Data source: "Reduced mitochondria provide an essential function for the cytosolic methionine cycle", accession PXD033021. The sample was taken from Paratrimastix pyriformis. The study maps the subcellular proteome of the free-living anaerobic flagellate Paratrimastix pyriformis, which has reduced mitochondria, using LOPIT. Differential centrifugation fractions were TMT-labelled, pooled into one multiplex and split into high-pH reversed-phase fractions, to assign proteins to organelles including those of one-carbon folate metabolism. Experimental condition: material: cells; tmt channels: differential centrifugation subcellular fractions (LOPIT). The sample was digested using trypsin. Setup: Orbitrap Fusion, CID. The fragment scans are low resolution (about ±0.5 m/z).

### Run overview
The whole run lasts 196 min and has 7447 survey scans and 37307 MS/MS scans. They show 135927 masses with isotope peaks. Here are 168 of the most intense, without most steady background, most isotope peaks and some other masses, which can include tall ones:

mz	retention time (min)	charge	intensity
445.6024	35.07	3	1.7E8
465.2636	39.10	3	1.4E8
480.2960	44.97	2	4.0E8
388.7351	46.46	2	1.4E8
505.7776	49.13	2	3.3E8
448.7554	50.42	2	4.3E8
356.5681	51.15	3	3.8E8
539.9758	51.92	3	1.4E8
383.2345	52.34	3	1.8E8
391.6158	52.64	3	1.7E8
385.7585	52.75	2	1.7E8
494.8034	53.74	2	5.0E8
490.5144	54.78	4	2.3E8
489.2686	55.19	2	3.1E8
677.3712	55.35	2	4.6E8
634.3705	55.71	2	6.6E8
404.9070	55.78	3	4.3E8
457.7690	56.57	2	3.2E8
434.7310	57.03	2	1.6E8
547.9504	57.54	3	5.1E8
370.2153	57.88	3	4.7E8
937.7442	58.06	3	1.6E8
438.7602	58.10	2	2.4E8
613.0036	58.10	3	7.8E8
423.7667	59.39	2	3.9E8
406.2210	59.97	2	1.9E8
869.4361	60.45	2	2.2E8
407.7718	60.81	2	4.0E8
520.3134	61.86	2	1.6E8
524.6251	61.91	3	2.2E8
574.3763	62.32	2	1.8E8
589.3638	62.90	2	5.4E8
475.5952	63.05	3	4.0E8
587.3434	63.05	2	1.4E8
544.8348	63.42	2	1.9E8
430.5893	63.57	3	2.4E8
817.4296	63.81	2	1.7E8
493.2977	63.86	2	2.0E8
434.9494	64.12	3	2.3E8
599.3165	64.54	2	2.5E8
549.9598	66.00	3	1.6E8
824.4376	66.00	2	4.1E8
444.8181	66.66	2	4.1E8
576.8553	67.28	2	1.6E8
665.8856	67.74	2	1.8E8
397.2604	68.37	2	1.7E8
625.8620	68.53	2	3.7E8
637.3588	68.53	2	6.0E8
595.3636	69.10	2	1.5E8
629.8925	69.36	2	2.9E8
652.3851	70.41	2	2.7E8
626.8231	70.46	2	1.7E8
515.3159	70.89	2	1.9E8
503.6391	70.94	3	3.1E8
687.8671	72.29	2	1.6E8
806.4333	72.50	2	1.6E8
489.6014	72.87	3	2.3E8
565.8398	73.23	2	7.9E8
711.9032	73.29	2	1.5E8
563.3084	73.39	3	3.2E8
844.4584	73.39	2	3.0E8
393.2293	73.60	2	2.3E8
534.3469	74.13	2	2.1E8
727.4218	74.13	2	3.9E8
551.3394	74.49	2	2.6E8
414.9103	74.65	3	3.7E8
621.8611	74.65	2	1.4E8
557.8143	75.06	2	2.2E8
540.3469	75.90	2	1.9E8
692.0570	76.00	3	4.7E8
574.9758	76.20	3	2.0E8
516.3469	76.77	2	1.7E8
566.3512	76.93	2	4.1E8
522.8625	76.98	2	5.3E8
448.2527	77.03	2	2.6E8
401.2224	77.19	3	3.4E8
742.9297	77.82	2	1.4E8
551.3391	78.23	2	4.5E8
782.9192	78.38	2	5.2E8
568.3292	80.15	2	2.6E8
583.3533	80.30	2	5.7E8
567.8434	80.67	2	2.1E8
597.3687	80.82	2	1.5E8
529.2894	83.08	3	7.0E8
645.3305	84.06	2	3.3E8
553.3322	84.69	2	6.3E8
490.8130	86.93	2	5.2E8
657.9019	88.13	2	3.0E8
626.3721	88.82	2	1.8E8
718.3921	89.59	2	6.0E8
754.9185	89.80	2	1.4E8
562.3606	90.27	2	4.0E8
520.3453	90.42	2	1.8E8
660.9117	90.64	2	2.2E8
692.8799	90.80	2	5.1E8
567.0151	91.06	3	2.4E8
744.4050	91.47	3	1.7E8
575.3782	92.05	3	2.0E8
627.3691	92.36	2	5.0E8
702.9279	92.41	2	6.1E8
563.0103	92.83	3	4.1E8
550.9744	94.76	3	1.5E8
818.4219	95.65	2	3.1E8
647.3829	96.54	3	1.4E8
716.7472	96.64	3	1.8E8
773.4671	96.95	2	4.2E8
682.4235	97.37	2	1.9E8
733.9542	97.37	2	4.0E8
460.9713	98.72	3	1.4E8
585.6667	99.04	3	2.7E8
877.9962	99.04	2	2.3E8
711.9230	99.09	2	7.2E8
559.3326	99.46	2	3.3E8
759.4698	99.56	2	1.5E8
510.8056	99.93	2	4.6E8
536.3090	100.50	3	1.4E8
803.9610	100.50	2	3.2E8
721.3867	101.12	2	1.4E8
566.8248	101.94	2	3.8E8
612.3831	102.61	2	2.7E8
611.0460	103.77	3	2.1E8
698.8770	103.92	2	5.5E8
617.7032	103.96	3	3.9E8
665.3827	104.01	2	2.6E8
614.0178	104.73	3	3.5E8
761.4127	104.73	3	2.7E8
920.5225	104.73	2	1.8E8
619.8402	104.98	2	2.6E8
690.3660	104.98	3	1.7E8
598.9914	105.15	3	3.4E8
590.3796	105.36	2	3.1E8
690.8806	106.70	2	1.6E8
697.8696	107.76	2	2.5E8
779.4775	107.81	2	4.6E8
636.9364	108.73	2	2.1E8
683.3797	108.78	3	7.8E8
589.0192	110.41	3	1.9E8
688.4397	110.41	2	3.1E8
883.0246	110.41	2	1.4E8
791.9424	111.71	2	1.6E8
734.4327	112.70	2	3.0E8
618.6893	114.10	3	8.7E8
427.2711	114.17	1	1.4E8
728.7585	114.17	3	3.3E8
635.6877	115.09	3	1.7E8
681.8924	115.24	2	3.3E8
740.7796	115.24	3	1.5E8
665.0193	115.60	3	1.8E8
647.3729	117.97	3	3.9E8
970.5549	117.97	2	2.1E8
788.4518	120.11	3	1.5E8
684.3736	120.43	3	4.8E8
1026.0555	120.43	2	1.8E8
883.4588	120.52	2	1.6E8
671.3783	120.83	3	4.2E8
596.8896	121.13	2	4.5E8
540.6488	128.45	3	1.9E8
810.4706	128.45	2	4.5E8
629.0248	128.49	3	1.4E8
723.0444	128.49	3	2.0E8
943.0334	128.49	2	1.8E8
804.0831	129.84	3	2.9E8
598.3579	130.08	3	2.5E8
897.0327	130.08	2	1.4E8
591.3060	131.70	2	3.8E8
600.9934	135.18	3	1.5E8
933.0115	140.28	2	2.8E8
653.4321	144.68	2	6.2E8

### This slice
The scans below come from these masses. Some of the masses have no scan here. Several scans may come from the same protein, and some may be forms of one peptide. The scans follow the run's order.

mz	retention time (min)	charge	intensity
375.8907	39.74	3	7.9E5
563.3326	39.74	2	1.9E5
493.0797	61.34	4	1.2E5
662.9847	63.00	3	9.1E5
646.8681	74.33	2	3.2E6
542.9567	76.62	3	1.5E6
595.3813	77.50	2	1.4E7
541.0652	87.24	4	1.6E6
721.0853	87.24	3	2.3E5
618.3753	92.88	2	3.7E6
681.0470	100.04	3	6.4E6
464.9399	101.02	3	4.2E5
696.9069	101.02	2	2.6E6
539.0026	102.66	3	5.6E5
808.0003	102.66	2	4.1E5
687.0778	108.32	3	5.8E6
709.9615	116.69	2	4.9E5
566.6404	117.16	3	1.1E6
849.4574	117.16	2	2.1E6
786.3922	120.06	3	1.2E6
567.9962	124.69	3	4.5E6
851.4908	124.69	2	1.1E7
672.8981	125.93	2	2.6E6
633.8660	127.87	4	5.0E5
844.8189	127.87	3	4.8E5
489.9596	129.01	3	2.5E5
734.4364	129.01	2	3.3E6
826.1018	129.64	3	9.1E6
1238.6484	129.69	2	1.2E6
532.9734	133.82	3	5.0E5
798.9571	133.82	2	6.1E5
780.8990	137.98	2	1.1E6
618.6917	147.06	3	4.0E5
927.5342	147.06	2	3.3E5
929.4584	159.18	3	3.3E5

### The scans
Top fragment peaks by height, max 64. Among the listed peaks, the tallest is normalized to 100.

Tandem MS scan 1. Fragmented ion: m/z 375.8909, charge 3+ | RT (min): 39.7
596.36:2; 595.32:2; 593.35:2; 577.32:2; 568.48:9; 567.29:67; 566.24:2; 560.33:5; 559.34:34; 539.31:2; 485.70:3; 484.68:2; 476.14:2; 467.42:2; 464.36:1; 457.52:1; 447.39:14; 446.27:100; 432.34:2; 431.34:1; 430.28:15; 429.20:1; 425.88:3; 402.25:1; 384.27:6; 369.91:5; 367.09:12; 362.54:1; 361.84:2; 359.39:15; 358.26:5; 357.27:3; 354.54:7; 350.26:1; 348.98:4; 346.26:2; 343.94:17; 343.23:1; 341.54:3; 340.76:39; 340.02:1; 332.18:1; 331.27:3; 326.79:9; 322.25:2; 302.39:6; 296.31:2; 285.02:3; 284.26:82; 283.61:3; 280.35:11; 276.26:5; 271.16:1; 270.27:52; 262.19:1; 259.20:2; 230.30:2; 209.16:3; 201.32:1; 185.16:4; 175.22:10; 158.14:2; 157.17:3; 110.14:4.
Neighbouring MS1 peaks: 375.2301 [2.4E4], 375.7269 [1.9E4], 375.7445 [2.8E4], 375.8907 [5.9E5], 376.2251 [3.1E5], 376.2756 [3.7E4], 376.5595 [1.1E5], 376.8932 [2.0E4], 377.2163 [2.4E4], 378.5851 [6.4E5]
Matched peaks:
* 175.22 = y1 +R
* 276.26 = y2 +T
* 446.27 = y4 +AV
* 559.34 = y5 +I
* 280.35 = y5 2+
* 384.27 = y7 2+ +AH
* 430.28 = b2 +(tmt)-EA
* 567.29 = b3 +H
* 284.26 = b3 2+
* 340.76 = b4 2+ +I
* 425.88 = b6 2+ +AV
* 157.17 = y1-H2O
* 357.27 = y3-H2O
* 358.26 = y3-NH3
* 331.27 = a1
* 539.31 = a3
* 110.14 = imm(H)
* 431.34 = b2 iso1
* 447.39 = y4 iso1
* 560.33 = y5 iso1
* 568.48 = b3 iso1
Leading candidate: (tmt)-EAHIAVTR
Conf.: 0.99
From: Exocyst complex component Sec3 PIP2-binding N-terminal domain-containing protein (PAPYR_2571, A0ABQ8US07)

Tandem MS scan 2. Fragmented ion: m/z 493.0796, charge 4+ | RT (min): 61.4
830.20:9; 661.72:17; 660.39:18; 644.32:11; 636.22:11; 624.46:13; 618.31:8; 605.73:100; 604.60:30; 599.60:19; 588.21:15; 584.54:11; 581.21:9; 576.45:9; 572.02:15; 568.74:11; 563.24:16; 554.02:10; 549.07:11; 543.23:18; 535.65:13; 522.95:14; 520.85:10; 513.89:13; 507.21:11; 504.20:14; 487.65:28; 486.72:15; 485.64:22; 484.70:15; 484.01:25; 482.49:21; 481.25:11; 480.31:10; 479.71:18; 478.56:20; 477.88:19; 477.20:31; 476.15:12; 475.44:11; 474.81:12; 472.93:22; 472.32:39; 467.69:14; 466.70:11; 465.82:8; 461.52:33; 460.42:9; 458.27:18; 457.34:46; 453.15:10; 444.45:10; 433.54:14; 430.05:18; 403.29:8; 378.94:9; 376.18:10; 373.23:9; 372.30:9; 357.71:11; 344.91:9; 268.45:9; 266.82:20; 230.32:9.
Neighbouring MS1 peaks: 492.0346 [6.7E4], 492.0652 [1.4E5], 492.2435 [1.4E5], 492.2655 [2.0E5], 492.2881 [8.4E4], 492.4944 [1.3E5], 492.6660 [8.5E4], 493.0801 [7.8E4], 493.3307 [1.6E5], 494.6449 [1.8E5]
Matched peaks: no ion series assigned
Leading candidate: no peptide assigned

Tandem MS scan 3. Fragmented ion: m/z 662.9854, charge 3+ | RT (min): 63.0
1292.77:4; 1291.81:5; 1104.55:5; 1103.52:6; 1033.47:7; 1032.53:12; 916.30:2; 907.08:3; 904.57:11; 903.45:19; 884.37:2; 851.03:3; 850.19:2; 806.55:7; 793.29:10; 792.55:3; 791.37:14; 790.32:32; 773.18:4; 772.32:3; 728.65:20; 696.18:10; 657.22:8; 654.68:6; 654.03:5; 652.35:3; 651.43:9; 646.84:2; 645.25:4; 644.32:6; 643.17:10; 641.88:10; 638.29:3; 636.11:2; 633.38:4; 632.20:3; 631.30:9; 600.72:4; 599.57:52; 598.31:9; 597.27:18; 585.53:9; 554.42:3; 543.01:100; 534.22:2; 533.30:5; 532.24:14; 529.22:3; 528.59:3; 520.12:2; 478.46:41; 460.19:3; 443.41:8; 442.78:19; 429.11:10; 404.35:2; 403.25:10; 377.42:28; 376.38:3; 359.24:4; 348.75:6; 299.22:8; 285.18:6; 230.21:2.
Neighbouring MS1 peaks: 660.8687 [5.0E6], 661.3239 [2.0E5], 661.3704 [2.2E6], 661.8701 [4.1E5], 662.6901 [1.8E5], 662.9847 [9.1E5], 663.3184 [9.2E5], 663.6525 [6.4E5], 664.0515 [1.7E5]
Matched peaks:
* 403.25 = y3 +NNR
* 532.24 = y4 +E
* 790.32 = y6 +EE
* 903.45 = y7 +L
* 1032.53 = y8 +E
* 1103.52 = y9 +A
* 696.18 = y12 2+ +VGM
* 359.24 = b1 +(tmt)-E
* 460.19 = b2 +T
* 597.27 = b3 +H
* 299.22 = b3 2+
* 348.75 = b4 2+ +V
* 377.42 = b5 2+ +G
* 884.37 = b6 +M
* 442.78 = b6 2+
* 478.46 = b7 2+ +A
* 543.01 = b8 2+ +E
* 599.57 = b9 2+ +L
* 728.65 = b11 2+ +EE
* 793.29 = b12 2+ +E
* 907.08 = b14 2+ +NN
* 772.32 = y6-H2O
* 404.35 = y3 iso1
* 533.30 = y4 iso1
* 598.31 = b3 iso1
* 791.37 = y6 iso1
* 904.57 = y7 iso1
* 1033.47 = y8 iso1
* 1104.55 = y9 iso1
Leading candidate: (tmt)-ETHVGMAELEEENNR
Conf.: 0.99
From: Exocyst complex component Sec3 PIP2-binding N-terminal domain-containing protein (PAPYR_2571, A0ABQ8US07)

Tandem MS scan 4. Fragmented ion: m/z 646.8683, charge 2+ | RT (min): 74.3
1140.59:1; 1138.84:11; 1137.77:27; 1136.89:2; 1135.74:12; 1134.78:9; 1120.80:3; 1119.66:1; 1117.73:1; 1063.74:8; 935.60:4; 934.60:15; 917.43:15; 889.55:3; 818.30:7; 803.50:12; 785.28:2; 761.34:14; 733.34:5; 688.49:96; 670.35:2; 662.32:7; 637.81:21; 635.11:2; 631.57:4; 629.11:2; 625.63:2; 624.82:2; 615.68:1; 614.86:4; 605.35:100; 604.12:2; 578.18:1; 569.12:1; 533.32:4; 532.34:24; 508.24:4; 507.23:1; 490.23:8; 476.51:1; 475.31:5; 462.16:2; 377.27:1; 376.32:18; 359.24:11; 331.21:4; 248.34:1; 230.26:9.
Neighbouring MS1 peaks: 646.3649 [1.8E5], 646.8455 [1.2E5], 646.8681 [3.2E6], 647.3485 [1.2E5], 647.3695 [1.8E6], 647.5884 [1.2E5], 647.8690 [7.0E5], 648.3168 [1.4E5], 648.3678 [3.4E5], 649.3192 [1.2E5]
Matched peaks:
* 376.32 = y1 +K(tmt)
* 475.31 = y2 +V
* 532.34 = y3 +G
* 631.57 = y4 +V
* 688.49 = y5 +G
* 803.50 = y6 +D
* 934.60 = y7 +M
* 359.24 = b1 +(tmt)-E
* 490.23 = b2 +M
* 605.35 = b3 +D
* 662.32 = b4 +G
* 761.34 = b5 +V
* 818.30 = b6 +G
* 917.43 = b7 +V
* 331.21 = a1
* 733.34 = a5
* 889.55 = a7
* 637.81 = parent-H2O 2+
* 377.27 = y1 iso1
* 533.32 = y3 iso1
* 935.60 = y7 iso1
Leading candidate: (tmt)-EMDGVGVK(tmt)
Conf.: 0.99
From: Cell division control protein 48 E (PAPYR_6990, A0ABQ8UE22)

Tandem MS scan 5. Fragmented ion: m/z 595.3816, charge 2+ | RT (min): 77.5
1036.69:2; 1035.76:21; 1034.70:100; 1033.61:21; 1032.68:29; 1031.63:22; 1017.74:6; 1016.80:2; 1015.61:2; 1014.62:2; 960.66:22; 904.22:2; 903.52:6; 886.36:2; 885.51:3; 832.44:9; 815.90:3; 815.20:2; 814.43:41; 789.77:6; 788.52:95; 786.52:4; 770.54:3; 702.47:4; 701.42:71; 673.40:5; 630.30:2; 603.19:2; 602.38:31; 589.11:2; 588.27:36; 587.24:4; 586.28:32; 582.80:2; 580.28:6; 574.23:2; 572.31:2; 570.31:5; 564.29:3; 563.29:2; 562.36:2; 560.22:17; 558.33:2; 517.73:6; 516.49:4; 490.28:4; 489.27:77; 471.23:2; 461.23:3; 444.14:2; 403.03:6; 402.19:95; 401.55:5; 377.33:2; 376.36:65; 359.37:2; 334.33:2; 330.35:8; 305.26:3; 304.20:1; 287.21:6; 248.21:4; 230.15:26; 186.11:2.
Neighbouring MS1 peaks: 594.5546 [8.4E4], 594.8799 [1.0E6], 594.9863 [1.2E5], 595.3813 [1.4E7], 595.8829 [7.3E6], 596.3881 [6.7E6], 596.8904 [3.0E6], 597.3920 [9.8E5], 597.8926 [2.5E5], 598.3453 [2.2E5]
Matched peaks:
* 376.36 = y1 +K(tmt)
* 602.38 = y3 +II
* 788.52 = y5 +SV
* 903.52 = y6 +D
* 287.21 = b1 +(tmt)-G
* 402.19 = b2 +D
* 588.27 = b4 +SV
* 814.43 = b6 +II
* 770.54 = y5-H2O
* 885.51 = y6-H2O
* 570.31 = b4-H2O
* 461.23 = a3
* 560.22 = a4
* 673.40 = a5
* 786.52 = a6
* 489.27 = b3 or y2
* 701.42 = y4 or b5
* 586.28 = parent-H2O 2+
* 377.33 = y1 iso1
* 403.03 = b2 iso1
* 589.11 = b4 iso1
* 603.19 = y3 iso1
* 886.36 = y6-H2O iso1
Leading candidate: (tmt)-GDSVIIK(tmt)
Conf.: 0.98
From: Cell division control protein 48 E (PAPYR_6990, A0ABQ8UE22)

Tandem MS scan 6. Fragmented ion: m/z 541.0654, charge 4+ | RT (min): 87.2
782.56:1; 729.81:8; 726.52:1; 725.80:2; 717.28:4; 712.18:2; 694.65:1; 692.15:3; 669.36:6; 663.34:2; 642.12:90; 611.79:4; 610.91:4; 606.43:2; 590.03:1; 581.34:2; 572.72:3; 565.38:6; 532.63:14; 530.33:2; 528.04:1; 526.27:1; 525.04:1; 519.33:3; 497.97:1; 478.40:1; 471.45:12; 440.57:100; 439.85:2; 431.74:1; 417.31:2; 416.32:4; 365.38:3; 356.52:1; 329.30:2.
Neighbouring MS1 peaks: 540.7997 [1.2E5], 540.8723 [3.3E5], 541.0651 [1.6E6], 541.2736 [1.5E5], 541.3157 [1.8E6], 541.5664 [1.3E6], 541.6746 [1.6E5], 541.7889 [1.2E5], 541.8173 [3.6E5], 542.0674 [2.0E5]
Matched peaks:
* 440.57 = y8 2+
* 610.91 = y11 2+ +ILD
* 365.38 = b5 2+
* 471.45 = b7 2+ +PD
* 642.12 = b10 2+ +ILD
Leading candidate: (tmt)-GATNRPDILDPAILRPGR
Conf.: 0.99
From: Cell division control protein 48 E (PAPYR_6990, A0ABQ8UE22)

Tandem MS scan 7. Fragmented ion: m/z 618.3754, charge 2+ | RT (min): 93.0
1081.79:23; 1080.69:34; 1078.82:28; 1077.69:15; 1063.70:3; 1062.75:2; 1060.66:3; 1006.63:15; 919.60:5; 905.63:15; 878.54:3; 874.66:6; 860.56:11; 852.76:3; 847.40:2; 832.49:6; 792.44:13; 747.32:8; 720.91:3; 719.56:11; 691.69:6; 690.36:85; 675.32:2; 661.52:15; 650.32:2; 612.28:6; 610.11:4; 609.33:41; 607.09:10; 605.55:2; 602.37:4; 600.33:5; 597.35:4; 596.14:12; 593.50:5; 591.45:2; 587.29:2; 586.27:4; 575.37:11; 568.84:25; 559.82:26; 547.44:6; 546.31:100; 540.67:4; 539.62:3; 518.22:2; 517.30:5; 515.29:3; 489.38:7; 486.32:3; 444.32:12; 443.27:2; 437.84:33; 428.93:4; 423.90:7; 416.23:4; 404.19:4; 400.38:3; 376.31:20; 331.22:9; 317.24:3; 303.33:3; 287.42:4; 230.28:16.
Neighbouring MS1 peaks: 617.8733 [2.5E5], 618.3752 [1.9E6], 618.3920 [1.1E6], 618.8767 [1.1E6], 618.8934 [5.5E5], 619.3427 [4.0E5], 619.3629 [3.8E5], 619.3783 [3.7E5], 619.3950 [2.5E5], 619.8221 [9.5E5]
Matched peaks:
* 376.31 = y1 +K(tmt)
* 489.38 = y2 +I
* 546.31 = y3 +G
* 661.52 = y4 +D
* 792.44 = y5 +M
* 905.63 = y6 +L
* 331.22 = b1 +(tmt)-T
* 444.32 = b2 +L
* 575.37 = b3 +M
* 690.36 = b4 +D
* 747.32 = b5 +G
* 860.56 = b6 +I
* 303.33 = a1
* 416.23 = a2
* 832.49 = a6
* 609.33 = parent-H2O 2+
Leading candidate: (tmt)-TLMDGIK(tmt)
Conf.: 0.99
From: Cell division control protein 48 E (PAPYR_6990, A0ABQ8UE22)

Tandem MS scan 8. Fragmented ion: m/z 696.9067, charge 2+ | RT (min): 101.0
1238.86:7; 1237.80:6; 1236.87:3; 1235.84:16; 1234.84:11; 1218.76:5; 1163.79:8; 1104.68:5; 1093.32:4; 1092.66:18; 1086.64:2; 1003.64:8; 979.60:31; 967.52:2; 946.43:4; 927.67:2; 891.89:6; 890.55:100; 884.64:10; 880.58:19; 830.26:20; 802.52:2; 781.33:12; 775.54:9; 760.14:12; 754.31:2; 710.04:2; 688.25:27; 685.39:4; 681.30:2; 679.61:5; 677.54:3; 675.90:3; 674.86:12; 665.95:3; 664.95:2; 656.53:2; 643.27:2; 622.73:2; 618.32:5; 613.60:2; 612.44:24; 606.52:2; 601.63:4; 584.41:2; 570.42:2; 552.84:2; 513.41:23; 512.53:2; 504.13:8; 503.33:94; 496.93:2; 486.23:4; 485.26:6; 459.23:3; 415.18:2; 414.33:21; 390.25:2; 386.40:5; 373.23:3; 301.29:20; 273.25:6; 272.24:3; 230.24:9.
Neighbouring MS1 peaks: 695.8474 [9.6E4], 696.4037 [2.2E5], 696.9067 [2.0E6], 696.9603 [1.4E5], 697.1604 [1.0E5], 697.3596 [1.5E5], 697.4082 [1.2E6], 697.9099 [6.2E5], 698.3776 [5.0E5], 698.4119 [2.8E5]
Matched peaks:
* 390.25 = y3 +TNR
* 503.33 = y4 +I
* 618.32 = y5 +D
* 781.33 = y6 +Y
* 880.58 = y7 +V
* 979.60 = y8 +V
* 1092.66 = y9 +I
* 301.29 = b1 +(tmt)-A
* 414.33 = b2 +I
* 513.41 = b3 +V
* 612.44 = b4 +V
* 775.54 = b5 +Y
* 890.55 = b6 +D
* 1003.64 = b7 +I
* 1104.68 = b8 +T
* 1218.76 = b9 +N
* 272.24 = y2-NH3
* 373.23 = y3-NH3
* 1086.64 = b8-H2O
* 273.25 = a1
* 386.40 = a2
* 688.25 = parent-H2O 2+
* 415.18 = b2 iso1
* 504.13 = y4 iso1
* 613.60 = b4 iso1
Leading candidate: (tmt)-AIVVYDITNR
Conf.: 0.99
From: Ras-related protein Rab-5C (PAPYR_1535, A0ABQ8UWB4)

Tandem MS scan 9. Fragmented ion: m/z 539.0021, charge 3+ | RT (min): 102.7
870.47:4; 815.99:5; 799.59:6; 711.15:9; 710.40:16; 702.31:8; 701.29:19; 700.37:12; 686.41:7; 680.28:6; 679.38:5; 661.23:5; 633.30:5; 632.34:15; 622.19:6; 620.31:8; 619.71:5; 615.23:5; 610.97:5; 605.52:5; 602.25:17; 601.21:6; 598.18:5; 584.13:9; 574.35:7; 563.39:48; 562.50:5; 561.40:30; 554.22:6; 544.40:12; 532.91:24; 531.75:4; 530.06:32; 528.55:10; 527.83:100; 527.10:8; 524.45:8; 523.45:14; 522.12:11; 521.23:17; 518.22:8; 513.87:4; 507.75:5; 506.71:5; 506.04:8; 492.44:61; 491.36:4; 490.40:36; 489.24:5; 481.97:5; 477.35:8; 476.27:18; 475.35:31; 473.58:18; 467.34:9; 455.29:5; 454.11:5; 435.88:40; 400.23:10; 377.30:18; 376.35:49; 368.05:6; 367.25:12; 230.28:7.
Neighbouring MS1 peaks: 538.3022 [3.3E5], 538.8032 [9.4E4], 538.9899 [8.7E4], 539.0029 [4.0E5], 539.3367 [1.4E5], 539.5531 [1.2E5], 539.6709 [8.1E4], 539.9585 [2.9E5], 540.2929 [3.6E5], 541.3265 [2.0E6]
Matched peaks:
* 376.35 = y1 +K(tmt)
* 490.40 = y2 +N
* 561.40 = y3 +A
* 632.34 = y4 +A
* 686.41 = b6
* 799.59 = b7 +I
* 870.47 = b8 +A
* 435.88 = b8 2+
* 492.44 = b9 2+ +L
* 527.83 = b10 2+ +A
* 563.39 = b11 2+ +A
* 620.31 = b12 2+ +N
* 544.40 = y3-NH3
* 491.36 = y2 iso1
* 562.50 = y3 iso1
* 633.30 = y4 iso1
Leading candidate: (tmt)-SGGVGVIALAANK(tmt)
Conf.: 0.99
From: Ras-related protein Rab-5C (PAPYR_1535, A0ABQ8UWB4)

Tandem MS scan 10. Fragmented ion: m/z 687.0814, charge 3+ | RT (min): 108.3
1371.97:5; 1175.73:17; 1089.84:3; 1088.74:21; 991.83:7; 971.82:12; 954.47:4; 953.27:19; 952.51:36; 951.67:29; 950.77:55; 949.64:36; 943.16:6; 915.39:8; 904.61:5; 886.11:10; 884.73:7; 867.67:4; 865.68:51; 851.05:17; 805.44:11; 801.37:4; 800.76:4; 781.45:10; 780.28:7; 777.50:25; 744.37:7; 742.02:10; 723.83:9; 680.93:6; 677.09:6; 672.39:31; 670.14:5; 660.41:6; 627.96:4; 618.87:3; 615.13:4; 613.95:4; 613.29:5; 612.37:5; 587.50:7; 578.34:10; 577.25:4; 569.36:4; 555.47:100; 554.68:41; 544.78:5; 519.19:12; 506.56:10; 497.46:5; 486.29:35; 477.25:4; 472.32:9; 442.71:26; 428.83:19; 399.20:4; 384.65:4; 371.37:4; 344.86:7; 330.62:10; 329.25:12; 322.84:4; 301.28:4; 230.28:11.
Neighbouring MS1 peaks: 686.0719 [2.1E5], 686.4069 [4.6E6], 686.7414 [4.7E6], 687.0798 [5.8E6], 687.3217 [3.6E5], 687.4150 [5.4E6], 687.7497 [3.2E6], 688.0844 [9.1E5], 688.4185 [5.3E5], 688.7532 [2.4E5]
Matched peaks:
* 506.56 = y4
* 805.44 = y7 +DLA
* 904.61 = y8 +V
* 991.83 = y9 +S
* 1088.74 = y10 +P
* 544.78 = y10 2+
* 1175.73 = y11 +S
* 1371.97 = y13 +PV
* 587.50 = b1 +(tmt)-K(tmt)
* 344.86 = b2 2+ +T
* 884.73 = b4 +PV
* 971.82 = b5 +S
* 486.29 = b5 2+
* 578.34 = b7 2+ +PS
* 627.96 = b8 2+ +V
* 742.02 = b10 2+ +DL
* 777.50 = b11 2+ +A
* 851.05 = b12 2+ +F
* 943.16 = b14 2+ +IA
* 672.39 = y6-H2O
* 867.67 = b4-NH3
* 1089.84 = y10 iso1
Leading candidate: (tmt)-K(tmt)TPVSPSVDLAFIAR
Conf.: 0.99
From: Cell division control protein 48 E (PAPYR_6990, A0ABQ8UE22)

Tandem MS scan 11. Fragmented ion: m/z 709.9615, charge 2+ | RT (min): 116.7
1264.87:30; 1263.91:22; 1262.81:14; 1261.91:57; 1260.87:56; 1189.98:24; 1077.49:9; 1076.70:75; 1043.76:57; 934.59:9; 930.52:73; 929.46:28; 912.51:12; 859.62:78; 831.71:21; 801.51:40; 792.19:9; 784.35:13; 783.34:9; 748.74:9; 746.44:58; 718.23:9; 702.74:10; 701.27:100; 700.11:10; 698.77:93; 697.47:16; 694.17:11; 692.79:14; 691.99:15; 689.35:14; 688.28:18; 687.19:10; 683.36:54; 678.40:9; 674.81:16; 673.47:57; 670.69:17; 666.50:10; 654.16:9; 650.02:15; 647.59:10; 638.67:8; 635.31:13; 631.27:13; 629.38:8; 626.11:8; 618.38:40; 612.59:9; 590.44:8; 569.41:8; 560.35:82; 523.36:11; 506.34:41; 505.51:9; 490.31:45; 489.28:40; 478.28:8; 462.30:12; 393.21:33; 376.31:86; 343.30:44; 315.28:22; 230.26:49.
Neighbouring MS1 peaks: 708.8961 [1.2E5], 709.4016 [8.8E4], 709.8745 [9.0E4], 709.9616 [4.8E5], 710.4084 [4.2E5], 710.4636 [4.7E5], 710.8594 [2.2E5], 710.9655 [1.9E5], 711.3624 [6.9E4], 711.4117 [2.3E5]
Matched peaks:
* 376.31 = y1 +K(tmt)
* 489.28 = y2 +I
* 560.35 = y3 +A
* 673.47 = y4 +I
* 801.51 = y5 +Q
* 929.46 = y6 +Q
* 1076.70 = y7 +F
* 343.30 = b1 +(tmt)-L
* 490.31 = b2 +F
* 618.38 = b3 +Q
* 746.44 = b4 +Q
* 859.62 = b5 +I
* 930.52 = b6 +A
* 1043.76 = b7 +I
* 912.51 = b6-H2O
* 315.28 = a1
* 462.30 = a2
* 590.44 = a3
* 701.27 = parent-H2O 2+
Leading candidate: (tmt)-LFQQIAIK(tmt)
Conf.: 0.99
From: Ras-related protein Rab-5C (PAPYR_1535, A0ABQ8UWB4)

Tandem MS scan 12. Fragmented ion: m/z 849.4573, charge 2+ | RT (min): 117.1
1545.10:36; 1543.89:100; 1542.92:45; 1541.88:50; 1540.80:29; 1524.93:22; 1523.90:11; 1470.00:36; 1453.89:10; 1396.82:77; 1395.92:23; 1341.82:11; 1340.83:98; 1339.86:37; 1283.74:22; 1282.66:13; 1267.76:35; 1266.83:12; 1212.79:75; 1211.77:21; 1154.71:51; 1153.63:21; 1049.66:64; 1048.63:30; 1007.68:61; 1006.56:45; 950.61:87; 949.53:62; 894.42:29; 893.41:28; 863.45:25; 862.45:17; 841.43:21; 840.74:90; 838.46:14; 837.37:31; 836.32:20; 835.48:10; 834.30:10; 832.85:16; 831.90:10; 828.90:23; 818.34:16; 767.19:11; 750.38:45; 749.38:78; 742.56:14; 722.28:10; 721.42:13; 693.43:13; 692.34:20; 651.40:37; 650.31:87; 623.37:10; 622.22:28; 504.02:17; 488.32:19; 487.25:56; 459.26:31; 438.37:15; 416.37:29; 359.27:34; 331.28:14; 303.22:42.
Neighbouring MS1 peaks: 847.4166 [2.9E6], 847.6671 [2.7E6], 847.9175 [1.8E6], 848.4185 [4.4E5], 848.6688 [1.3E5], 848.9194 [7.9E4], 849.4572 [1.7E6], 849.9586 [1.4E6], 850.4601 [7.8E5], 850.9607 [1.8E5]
Matched peaks:
* 303.22 = y3 +GAR
* 692.34 = y6 +FLE
* 862.45 = y8 +GL
* 949.53 = y9 +S
* 1048.63 = y10 +V
* 1211.77 = y11 +Y
* 1282.66 = y12 +A
* 1339.86 = y13 +G
* 359.27 = b1 +(tmt)-E
* 416.37 = b2 +G
* 487.25 = b3 +A
* 650.31 = b4 +Y
* 749.38 = b5 +V
* 836.32 = b6 +S
* 893.41 = b7 +G
* 1006.56 = b8 +L
* 1153.63 = b9 +F
* 1266.83 = b10 +L
* 1523.90 = b13 +EGA
* 818.34 = b6-H2O
* 331.28 = a1
* 459.26 = a3
* 721.42 = a5
* 840.74 = parent-H2O 2+
* 841.43 = parent-NH3 2+
* 488.32 = b3 iso1
* 651.40 = b4 iso1
* 750.38 = b5 iso1
Leading candidate: (tmt)-EGAYVSGLFLEGAR
Conf.: 0.99
From: Dynein heavy chain 17 (PAPYR_7802, A0ABQ8UEL3)

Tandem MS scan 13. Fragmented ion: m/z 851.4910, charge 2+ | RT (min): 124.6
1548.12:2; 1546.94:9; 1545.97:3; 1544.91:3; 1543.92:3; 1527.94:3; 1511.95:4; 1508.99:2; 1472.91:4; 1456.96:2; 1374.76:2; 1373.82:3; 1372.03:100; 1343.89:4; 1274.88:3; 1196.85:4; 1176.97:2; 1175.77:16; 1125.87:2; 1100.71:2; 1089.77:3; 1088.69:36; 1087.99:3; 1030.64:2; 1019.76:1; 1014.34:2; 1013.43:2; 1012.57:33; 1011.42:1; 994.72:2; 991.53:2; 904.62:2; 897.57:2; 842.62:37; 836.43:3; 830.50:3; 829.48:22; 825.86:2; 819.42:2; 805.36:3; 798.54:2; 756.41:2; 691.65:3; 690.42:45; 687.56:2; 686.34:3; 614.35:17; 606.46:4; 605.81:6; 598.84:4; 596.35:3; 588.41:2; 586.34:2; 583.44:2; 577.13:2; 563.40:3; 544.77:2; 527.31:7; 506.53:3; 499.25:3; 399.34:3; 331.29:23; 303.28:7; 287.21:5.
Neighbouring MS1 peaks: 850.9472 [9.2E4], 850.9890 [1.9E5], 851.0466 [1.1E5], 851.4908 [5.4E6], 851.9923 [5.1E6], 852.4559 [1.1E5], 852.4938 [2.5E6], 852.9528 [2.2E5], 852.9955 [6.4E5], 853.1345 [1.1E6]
Relative to scan 10, the neutral mass is about 357.25 Da lighter. Recurring here: that scan's y4, y8, y9, y10, y11 and y13. Shifted by that mass: scan 10's b4 to 527.31 (b3 here), b5 to 614.35 (b4 here).
Matched peaks:
* 506.53 = y4
* 690.42 = y6 +LA
* 904.62 = y8 +VD
* 991.53 = y9 +S
* 1088.69 = y10 +P
* 1175.77 = y11 +S
* 588.41 = y11 2+
* 1274.88 = y12 +V
* 1372.03 = y13 +P
* 331.29 = b1 +(tmt)-T
* 527.31 = b3 +PV
* 614.35 = b4 +S
* 798.54 = b6 +PS
* 897.57 = b7 +V
* 1012.57 = b8 +D
* 1196.85 = b10 +LA
* 1343.89 = b11 +F
* 1456.96 = b12 +I
* 1527.94 = b13 +A
* 596.35 = b4-H2O
* 994.72 = b8-H2O
* 303.28 = a1
* 842.62 = parent-H2O 2+
* 1013.43 = b8 iso1
* 1089.77 = y10 iso1
* 1176.97 = y11 iso1
Leading candidate: (tmt)-TPVSPSVDLAFIAR
Conf.: 0.99
From: Cell division control protein 48 E (PAPYR_6990, A0ABQ8UE22)

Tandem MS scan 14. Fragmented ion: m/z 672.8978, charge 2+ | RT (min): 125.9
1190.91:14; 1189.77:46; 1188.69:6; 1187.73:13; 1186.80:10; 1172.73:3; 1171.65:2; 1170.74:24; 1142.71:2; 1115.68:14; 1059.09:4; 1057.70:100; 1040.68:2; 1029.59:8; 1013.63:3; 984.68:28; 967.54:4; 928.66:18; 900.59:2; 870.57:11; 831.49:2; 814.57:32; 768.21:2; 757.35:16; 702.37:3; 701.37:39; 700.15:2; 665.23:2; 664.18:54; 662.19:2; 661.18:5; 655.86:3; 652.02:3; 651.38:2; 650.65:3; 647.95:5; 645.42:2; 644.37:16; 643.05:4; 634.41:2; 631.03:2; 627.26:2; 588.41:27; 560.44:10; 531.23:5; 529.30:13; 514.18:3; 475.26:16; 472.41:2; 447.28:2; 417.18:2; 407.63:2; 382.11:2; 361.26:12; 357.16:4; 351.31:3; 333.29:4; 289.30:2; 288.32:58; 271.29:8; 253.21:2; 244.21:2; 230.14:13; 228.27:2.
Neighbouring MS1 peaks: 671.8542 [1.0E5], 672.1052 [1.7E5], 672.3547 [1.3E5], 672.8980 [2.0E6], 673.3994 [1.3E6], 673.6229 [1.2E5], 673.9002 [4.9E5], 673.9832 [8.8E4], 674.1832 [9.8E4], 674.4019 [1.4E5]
Matched peaks:
* 288.32 = y2 +LR
* 417.18 = y3 +E
* 644.37 = y5 +LN
* 757.35 = y6 +L
* 870.57 = y7 +L
* 984.68 = y8 +N
* 361.26 = b1 +(tmt)-M
* 475.26 = b2 +N
* 588.41 = b3 +L
* 701.37 = b4 +L
* 814.57 = b5 +L
* 928.66 = b6 +N
* 1057.70 = b7 +E
* 1170.74 = b8 +L
* 271.29 = y2-NH3
* 967.54 = y8-NH3
* 1040.68 = b7-NH3
* 333.29 = a1
* 447.28 = a2
* 560.44 = a3
* 900.59 = a6
* 1142.71 = a8
* 664.18 = parent-H2O 2+
* 645.42 = y5 iso1
* 702.37 = b4 iso1
* 1171.65 = b8 iso1
Leading candidate: (tmt)-MNLLLNELR
Conf.: 0.99
From: Dynein heavy chain 17 (PAPYR_7802, A0ABQ8UEL3)

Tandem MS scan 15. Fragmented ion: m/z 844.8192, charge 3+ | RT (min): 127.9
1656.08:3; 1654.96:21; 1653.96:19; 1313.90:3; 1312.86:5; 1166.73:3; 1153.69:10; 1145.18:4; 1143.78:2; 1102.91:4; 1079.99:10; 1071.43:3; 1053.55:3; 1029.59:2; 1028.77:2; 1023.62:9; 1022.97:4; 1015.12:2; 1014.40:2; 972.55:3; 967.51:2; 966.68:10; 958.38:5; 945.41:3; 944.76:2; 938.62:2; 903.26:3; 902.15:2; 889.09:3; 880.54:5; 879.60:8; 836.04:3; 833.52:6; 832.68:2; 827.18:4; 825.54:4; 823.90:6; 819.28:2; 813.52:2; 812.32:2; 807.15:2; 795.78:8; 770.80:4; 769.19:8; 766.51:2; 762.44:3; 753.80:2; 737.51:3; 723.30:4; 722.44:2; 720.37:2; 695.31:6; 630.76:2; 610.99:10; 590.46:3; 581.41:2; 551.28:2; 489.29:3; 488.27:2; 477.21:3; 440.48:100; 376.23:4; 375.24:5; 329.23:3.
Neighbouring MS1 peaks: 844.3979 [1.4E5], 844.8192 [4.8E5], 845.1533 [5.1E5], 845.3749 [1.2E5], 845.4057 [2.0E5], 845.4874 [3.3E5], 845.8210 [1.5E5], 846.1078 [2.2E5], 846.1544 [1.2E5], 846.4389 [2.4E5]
Matched peaks:
* 329.23 = y3 +PGR
* 879.60 = y8
* 440.48 = y8 2+
* 610.99 = y11 2+ +ILD
* 966.68 = y18 2+
* 1079.99 = y20 2+ +IL
* 769.19 = y21 3+ +F
* 375.24 = b3 +NLF
* 488.27 = b4 +I
* 944.76 = b9
* 1312.86 = b12 +RPD
* 1653.96 = b15 +ILD
* 1102.91 = b20 2+
* 581.41 = y5-NH3
* 813.52 = b8-NH3
* 880.54 = y8 iso1
* 1313.90 = b12 iso1
* 1654.96 = b15 iso1
Leading candidate: NLFILGATNRPDILDPAILRPGR
Conf.: 0.90
From: Cell division control protein 48 E (PAPYR_6990, A0ABQ8UE22)

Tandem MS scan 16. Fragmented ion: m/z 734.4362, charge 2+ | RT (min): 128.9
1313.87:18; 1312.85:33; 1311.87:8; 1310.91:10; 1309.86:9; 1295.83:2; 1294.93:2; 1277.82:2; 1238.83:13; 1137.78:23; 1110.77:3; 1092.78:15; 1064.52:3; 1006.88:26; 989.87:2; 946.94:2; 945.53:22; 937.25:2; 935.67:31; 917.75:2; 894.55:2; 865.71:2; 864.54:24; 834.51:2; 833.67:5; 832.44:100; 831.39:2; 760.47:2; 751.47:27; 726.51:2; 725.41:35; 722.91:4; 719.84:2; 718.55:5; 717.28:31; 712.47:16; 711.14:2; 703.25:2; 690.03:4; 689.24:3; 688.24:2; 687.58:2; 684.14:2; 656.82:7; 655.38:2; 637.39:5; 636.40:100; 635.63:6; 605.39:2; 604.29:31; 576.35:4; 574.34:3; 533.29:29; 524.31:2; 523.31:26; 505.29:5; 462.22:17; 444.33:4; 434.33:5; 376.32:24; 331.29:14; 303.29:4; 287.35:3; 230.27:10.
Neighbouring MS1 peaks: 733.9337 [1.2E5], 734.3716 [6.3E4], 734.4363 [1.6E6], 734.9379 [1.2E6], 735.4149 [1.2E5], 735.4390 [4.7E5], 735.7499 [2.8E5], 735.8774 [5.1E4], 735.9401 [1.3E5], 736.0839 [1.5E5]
Matched peaks:
* 376.32 = y1 +K(tmt)
* 523.31 = y2 +F
* 636.40 = y3 +L
* 751.47 = y4 +D
* 864.54 = y5 +L
* 935.67 = y6 +A
* 1137.78 = y8 +MA
* 331.29 = b1 +(tmt)-T
* 462.22 = b2 +M
* 533.29 = b3 +A
* 604.29 = b4 +A
* 717.28 = b5 +L
* 832.44 = b6 +D
* 945.53 = b7 +L
* 1092.78 = b8 +F
* 444.33 = b2-H2O
* 303.29 = a1
* 434.33 = a2
* 576.35 = a4
* 1064.52 = a8
* 725.41 = parent-H2O 2+
* 524.31 = y2 iso1
* 605.39 = b4 iso1
* 637.39 = y3 iso1
* 865.71 = y5 iso1
Leading candidate: (tmt)-TMAALDLFK(tmt)
Conf.: 0.99
From: Cell division control protein 48 E (PAPYR_6990, A0ABQ8UE22)

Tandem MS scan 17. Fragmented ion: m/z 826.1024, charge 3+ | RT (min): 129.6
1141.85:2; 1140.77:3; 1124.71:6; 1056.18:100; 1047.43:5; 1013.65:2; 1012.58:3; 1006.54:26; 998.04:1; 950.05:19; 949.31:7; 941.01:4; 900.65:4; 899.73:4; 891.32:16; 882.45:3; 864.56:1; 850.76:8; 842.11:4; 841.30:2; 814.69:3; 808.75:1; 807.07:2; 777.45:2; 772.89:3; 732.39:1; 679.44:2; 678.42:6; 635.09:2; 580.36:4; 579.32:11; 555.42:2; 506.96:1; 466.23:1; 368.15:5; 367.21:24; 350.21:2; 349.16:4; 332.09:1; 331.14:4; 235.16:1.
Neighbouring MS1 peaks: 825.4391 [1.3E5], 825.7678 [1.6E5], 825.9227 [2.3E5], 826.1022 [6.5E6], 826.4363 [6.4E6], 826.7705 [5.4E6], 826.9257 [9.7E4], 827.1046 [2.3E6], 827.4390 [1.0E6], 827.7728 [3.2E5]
Matched peaks:
* 367.21 = y3 +HPN
* 466.23 = y4 +V
* 579.32 = y5 +L
* 678.42 = y6 +V
* 777.45 = y7 +V
* 864.56 = y8 +S
* 555.42 = b3 +(tmt)-LLV
* 1012.58 = b7
* 1140.77 = b8 +Q
* 807.07 = b12 2+
* 349.16 = y3-H2O
* 882.45 = b6-NH3
* 891.32 = b14-H2O 2+
* 368.15 = y3 iso1
* 580.36 = y5 iso1
* 679.44 = y6 iso1
* 1013.65 = b7 iso1
* 1141.85 = b8 iso1
Leading candidate: (tmt)-LLVDDNLQQDDNSVVLVHPN
Conf.: 0.99
From: Cell division control protein 48 E (PAPYR_6990, A0ABQ8UE22)

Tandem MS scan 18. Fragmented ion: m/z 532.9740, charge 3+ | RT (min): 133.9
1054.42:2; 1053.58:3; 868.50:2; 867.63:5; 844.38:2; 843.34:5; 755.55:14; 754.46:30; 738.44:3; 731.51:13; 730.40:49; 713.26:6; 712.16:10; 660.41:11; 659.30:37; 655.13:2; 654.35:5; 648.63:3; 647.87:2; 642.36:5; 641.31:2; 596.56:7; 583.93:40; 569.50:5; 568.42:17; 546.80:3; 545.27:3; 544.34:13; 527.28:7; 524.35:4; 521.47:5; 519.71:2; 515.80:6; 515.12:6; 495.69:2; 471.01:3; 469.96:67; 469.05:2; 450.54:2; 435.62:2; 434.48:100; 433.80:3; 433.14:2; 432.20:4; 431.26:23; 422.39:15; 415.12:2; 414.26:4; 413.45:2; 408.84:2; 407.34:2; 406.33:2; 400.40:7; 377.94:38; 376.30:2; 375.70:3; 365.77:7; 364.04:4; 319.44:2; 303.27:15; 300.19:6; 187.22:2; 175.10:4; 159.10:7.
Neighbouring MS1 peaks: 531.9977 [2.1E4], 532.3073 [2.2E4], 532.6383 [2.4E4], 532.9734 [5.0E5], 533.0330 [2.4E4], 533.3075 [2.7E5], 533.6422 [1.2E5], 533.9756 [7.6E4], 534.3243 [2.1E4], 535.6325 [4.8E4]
Matched peaks:
* 175.10 = y1 +R
* 303.27 = y2 +Q
* 431.26 = y3 +Q
* 544.34 = y4 +L
* 659.30 = y5 +D
* 730.40 = y6 +A
* 365.77 = y6 2+
* 422.39 = y7 2+ +L
* 400.40 = b2 +(tmt)-GL
* 568.42 = b4 +PA
* 754.46 = b5 +W
* 377.94 = b5 2+
* 867.63 = b6 +L
* 434.48 = b6 2+
* 469.96 = b7 2+ +A
* 1053.58 = b8 +D
* 583.93 = b9 2+ +L
* 712.16 = b11 2+ +QQ
* 414.26 = y3-NH3
* 641.31 = y5-H2O
* 642.36 = y5-NH3
* 159.10 = imm(W)
* 432.20 = y3 iso1
* 545.27 = y4 iso1
* 569.50 = b4 iso1
* 660.41 = y5 iso1
* 731.51 = y6 iso1
* 755.55 = b5 iso1
* 868.50 = b6 iso1
* 1054.42 = b8 iso1
Leading candidate: (tmt)-GLPAWLADLQQR
Conf.: 0.99
From: Dynein heavy chain 17 (PAPYR_7802, A0ABQ8UEL3)

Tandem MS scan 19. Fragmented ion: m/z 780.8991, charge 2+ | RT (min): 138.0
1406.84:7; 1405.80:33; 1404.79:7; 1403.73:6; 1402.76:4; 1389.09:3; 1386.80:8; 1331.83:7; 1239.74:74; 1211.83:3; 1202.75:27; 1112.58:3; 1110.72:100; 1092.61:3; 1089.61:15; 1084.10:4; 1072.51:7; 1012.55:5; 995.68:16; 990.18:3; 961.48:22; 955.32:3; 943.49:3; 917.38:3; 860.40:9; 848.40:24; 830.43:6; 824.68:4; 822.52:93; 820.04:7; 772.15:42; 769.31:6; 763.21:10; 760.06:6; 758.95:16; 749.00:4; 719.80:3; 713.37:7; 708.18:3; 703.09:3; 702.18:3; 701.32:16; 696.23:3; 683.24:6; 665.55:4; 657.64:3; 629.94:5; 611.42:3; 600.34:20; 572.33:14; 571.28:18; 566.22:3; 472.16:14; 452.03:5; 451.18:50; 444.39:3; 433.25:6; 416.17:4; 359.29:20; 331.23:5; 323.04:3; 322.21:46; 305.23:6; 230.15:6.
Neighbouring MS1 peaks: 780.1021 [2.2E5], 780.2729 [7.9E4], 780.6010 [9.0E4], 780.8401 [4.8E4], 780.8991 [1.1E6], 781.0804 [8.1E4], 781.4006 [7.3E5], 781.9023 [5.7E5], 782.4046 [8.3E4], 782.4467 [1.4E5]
Matched peaks:
* 322.21 = y2 +FR
* 451.18 = y3 +E
* 566.22 = y4 +D
* 713.37 = y5 +F
* 860.40 = y6 +F
* 961.48 = y7 +T
* 1089.61 = y8 +Q
* 1202.75 = y9 +L
* 359.29 = b1 +(tmt)-E
* 472.16 = b2 +L
* 600.34 = b3 +Q
* 701.32 = b4 +T
* 848.40 = b5 +F
* 995.68 = b6 +F
* 1110.72 = b7 +D
* 1239.74 = b8 +E
* 1386.80 = b9 +F
* 305.23 = y2-NH3
* 433.25 = y3-H2O
* 943.49 = y7-H2O
* 1072.51 = y8-NH3
* 830.43 = b5-H2O
* 1092.61 = b7-H2O
* 331.23 = a1
* 444.39 = a2
* 772.15 = parent-H2O 2+
* 452.03 = y3 iso1
* 702.18 = b4 iso1
Leading candidate: (tmt)-ELQTFFDEFR
Conf.: 0.99
From: Exocyst complex component Sec3 PIP2-binding N-terminal domain-containing protein (PAPYR_2571, A0ABQ8US07)

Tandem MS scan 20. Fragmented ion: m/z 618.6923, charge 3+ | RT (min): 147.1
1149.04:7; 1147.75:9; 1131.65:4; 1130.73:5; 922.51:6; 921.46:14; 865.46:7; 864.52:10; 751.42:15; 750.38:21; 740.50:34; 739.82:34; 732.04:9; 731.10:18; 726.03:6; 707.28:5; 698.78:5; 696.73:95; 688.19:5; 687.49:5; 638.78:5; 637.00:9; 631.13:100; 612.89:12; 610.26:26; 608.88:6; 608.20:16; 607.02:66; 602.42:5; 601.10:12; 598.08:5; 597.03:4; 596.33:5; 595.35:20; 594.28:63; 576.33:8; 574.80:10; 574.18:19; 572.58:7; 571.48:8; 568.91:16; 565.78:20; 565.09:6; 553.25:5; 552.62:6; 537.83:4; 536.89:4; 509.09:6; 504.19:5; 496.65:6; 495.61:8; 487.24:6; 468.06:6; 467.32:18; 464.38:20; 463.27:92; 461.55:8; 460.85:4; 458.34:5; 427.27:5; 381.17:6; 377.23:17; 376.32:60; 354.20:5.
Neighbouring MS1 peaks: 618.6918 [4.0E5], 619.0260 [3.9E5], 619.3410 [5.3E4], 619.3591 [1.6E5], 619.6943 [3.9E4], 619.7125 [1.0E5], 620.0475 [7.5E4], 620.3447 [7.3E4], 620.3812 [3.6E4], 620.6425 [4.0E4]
Matched peaks:
* 376.32 = y1 +K(tmt)
* 463.27 = y2 +S
* 594.28 = y3 +M
* 354.20 = y4 2+ +I
* 467.32 = y6 2+ +PE
* 495.61 = y7 2+ +G
* 750.38 = b4
* 864.52 = b5 +N
* 921.46 = b6 +G
* 461.55 = b6 2+
* 574.18 = b8 2+ +PE
* 631.13 = b9 2+ +I
* 696.73 = b10 2+ +M
* 576.33 = y3-H2O
* 687.49 = b10-H2O 2+
* 731.10 = b11-H2O 2+ or y11-NH3 2+
* 739.82 = b11 2+ or y11 2+
* 612.89 = parent-H2O 3+
* 464.38 = y2 iso1
* 595.35 = y3 iso1
* 865.46 = b5 iso1
* 922.51 = b6 iso1
Leading candidate: (tmt)-FFLINGPEIMSK(tmt)
Conf.: 0.99
From: Cell division control protein 48 E (PAPYR_6990, A0ABQ8UE22)

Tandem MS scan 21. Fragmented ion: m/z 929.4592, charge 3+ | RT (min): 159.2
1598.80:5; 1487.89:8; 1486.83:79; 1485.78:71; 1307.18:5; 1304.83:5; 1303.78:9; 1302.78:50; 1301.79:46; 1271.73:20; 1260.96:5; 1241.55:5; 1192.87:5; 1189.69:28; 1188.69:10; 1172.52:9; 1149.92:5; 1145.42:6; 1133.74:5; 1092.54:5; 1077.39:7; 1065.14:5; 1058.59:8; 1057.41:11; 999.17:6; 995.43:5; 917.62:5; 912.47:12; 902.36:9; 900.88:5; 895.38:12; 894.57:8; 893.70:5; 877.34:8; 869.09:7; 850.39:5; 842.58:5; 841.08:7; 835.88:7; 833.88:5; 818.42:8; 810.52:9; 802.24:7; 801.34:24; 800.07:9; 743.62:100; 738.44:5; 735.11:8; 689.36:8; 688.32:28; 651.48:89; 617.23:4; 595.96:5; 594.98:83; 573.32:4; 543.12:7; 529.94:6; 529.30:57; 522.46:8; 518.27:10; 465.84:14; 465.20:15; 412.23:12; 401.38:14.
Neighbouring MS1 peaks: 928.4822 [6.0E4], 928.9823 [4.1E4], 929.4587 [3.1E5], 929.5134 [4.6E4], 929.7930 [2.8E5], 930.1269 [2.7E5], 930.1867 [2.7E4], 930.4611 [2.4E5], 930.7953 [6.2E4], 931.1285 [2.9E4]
Matched peaks:
* 522.46 = y4
* 651.48 = y5 +E
* 738.44 = y6 +S
* 1145.42 = y9 +FEM
* 1485.78 = y12 +PEN
* 743.62 = y12 2+
* 1598.80 = y13 +I
* 800.07 = y13 2+
* 1172.52 = y19 2+
* 688.32 = b4
* 801.34 = b5 +I
* 401.38 = b5 2+
* 1057.41 = b7 +QQ
* 529.30 = b7 2+
* 1188.69 = b8 +M
* 594.98 = b8 2+
* 1301.79 = b9 +I
* 895.38 = b13 2+
* 1189.69 = b18 2+
* 912.47 = b6-NH3
* 689.36 = b4 iso1
* 802.24 = b5 iso1
* 1058.59 = b7 iso1
* 1486.83 = y12 iso1
Leading candidate: (tmt)-TIEDIQQMIPENFEMSELYAR
Conf.: 0.99
From: Dynein heavy chain 17 (PAPYR_7802, A0ABQ8UEL3)

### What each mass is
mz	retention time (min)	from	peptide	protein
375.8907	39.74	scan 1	(tmt)-EAHIAVTR	Exocyst complex component Sec3 PIP2-binding N-terminal domain-containing protein (A0ABQ8US07)
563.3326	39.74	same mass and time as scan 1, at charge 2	(tmt)-EAHIAVTR	Exocyst complex component Sec3 PIP2-binding N-terminal domain-containing protein (A0ABQ8US07)
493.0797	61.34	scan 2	unlabelled	-
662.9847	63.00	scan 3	(tmt)-ETHVGMAELEEENNR	Exocyst complex component Sec3 PIP2-binding N-terminal domain-containing protein (A0ABQ8US07)
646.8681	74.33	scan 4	(tmt)-EMDGVGVK(tmt)	Cell division control protein 48 E (A0ABQ8UE22)
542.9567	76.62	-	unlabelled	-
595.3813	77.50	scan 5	(tmt)-GDSVIIK(tmt)	Cell division control protein 48 E (A0ABQ8UE22)
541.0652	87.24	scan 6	(tmt)-GATNRPDILDPAILRPGR	Cell division control protein 48 E (A0ABQ8UE22)
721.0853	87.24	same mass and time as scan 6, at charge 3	(tmt)-GATNRPDILDPAILRPGR	Cell division control protein 48 E (A0ABQ8UE22)
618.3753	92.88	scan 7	(tmt)-TLMDGIK(tmt)	Cell division control protein 48 E (A0ABQ8UE22)
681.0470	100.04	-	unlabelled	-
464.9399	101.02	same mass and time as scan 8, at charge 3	(tmt)-AIVVYDITNR	Ras-related protein Rab-5C (A0ABQ8UWB4)
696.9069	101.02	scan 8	(tmt)-AIVVYDITNR	Ras-related protein Rab-5C (A0ABQ8UWB4)
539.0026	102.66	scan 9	(tmt)-SGGVGVIALAANK(tmt)	Ras-related protein Rab-5C (A0ABQ8UWB4)
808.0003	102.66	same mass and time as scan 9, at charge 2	(tmt)-SGGVGVIALAANK(tmt)	Ras-related protein Rab-5C (A0ABQ8UWB4)
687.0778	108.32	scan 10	(tmt)-K(tmt)TPVSPSVDLAFIAR	Cell division control protein 48 E (A0ABQ8UE22)
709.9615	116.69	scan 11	(tmt)-LFQQIAIK(tmt)	Ras-related protein Rab-5C (A0ABQ8UWB4)
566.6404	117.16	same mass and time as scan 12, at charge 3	(tmt)-EGAYVSGLFLEGAR	Dynein heavy chain 17 (A0ABQ8UEL3)
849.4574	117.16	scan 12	(tmt)-EGAYVSGLFLEGAR	Dynein heavy chain 17 (A0ABQ8UEL3)
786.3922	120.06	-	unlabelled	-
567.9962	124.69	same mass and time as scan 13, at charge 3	(tmt)-TPVSPSVDLAFIAR	Cell division control protein 48 E (A0ABQ8UE22)
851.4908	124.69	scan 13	(tmt)-TPVSPSVDLAFIAR	Cell division control protein 48 E (A0ABQ8UE22)
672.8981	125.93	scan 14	(tmt)-MNLLLNELR	Dynein heavy chain 17 (A0ABQ8UEL3)
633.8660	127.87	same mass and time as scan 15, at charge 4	NLFILGATNRPDILDPAILRPGR	Cell division control protein 48 E (A0ABQ8UE22)
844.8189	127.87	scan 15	NLFILGATNRPDILDPAILRPGR	Cell division control protein 48 E (A0ABQ8UE22)
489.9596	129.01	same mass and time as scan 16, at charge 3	(tmt)-TMAALDLFK(tmt)	Cell division control protein 48 E (A0ABQ8UE22)
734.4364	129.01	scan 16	(tmt)-TMAALDLFK(tmt)	Cell division control protein 48 E (A0ABQ8UE22)
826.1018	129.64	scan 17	(tmt)-LLVDDNLQQDDNSVVLVHPN	Cell division control protein 48 E (A0ABQ8UE22)
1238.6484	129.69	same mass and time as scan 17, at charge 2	(tmt)-LLVDDNLQQDDNSVVLVHPN	Cell division control protein 48 E (A0ABQ8UE22)
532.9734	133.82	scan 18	(tmt)-GLPAWLADLQQR	Dynein heavy chain 17 (A0ABQ8UEL3)
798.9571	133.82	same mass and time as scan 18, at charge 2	(tmt)-GLPAWLADLQQR	Dynein heavy chain 17 (A0ABQ8UEL3)
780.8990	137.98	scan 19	(tmt)-ELQTFFDEFR	Exocyst complex component Sec3 PIP2-binding N-terminal domain-containing protein (A0ABQ8US07)
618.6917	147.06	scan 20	(tmt)-FFLINGPEIMSK(tmt)	Cell division control protein 48 E (A0ABQ8UE22)
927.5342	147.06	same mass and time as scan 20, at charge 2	(tmt)-FFLINGPEIMSK(tmt)	Cell division control protein 48 E (A0ABQ8UE22)
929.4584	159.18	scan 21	(tmt)-TIEDIQQMIPENFEMSELYAR	Dynein heavy chain 17 (A0ABQ8UEL3)

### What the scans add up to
- Scans 1, 3 and 19: 3 peptides of Exocyst complex component Sec3 PIP2-binding N-terminal domain-containing protein (PAPYR_2571, A0ABQ8US07). These scans cover residues 117-124, 249-263 and 480-489 of its 540 residues.
- Scans 4, 5, 6, 7, 10, 13, 15, 16, 17 and 20: 10 peptides of Cell division control protein 48 E (PAPYR_6990, A0ABQ8UE22). These scans cover residues 94-129, 332-343, 396-402, 673-680, 682-704 and 729-743 of its 864 residues.
- Scans 8, 9 and 11: 3 peptides of Ras-related protein Rab-5C (PAPYR_1535, A0ABQ8UWB4). These scans cover residues 84-93, 109-121 and 159-166 of its 196 residues.
- Scans 12, 14, 18 and 21: 4 peptides of Dynein heavy chain 17 (PAPYR_7802, A0ABQ8UEL3). These scans cover residues 4574-4594, 4612-4620, 4666-4677 and 4744-4757 of its 4837 residues.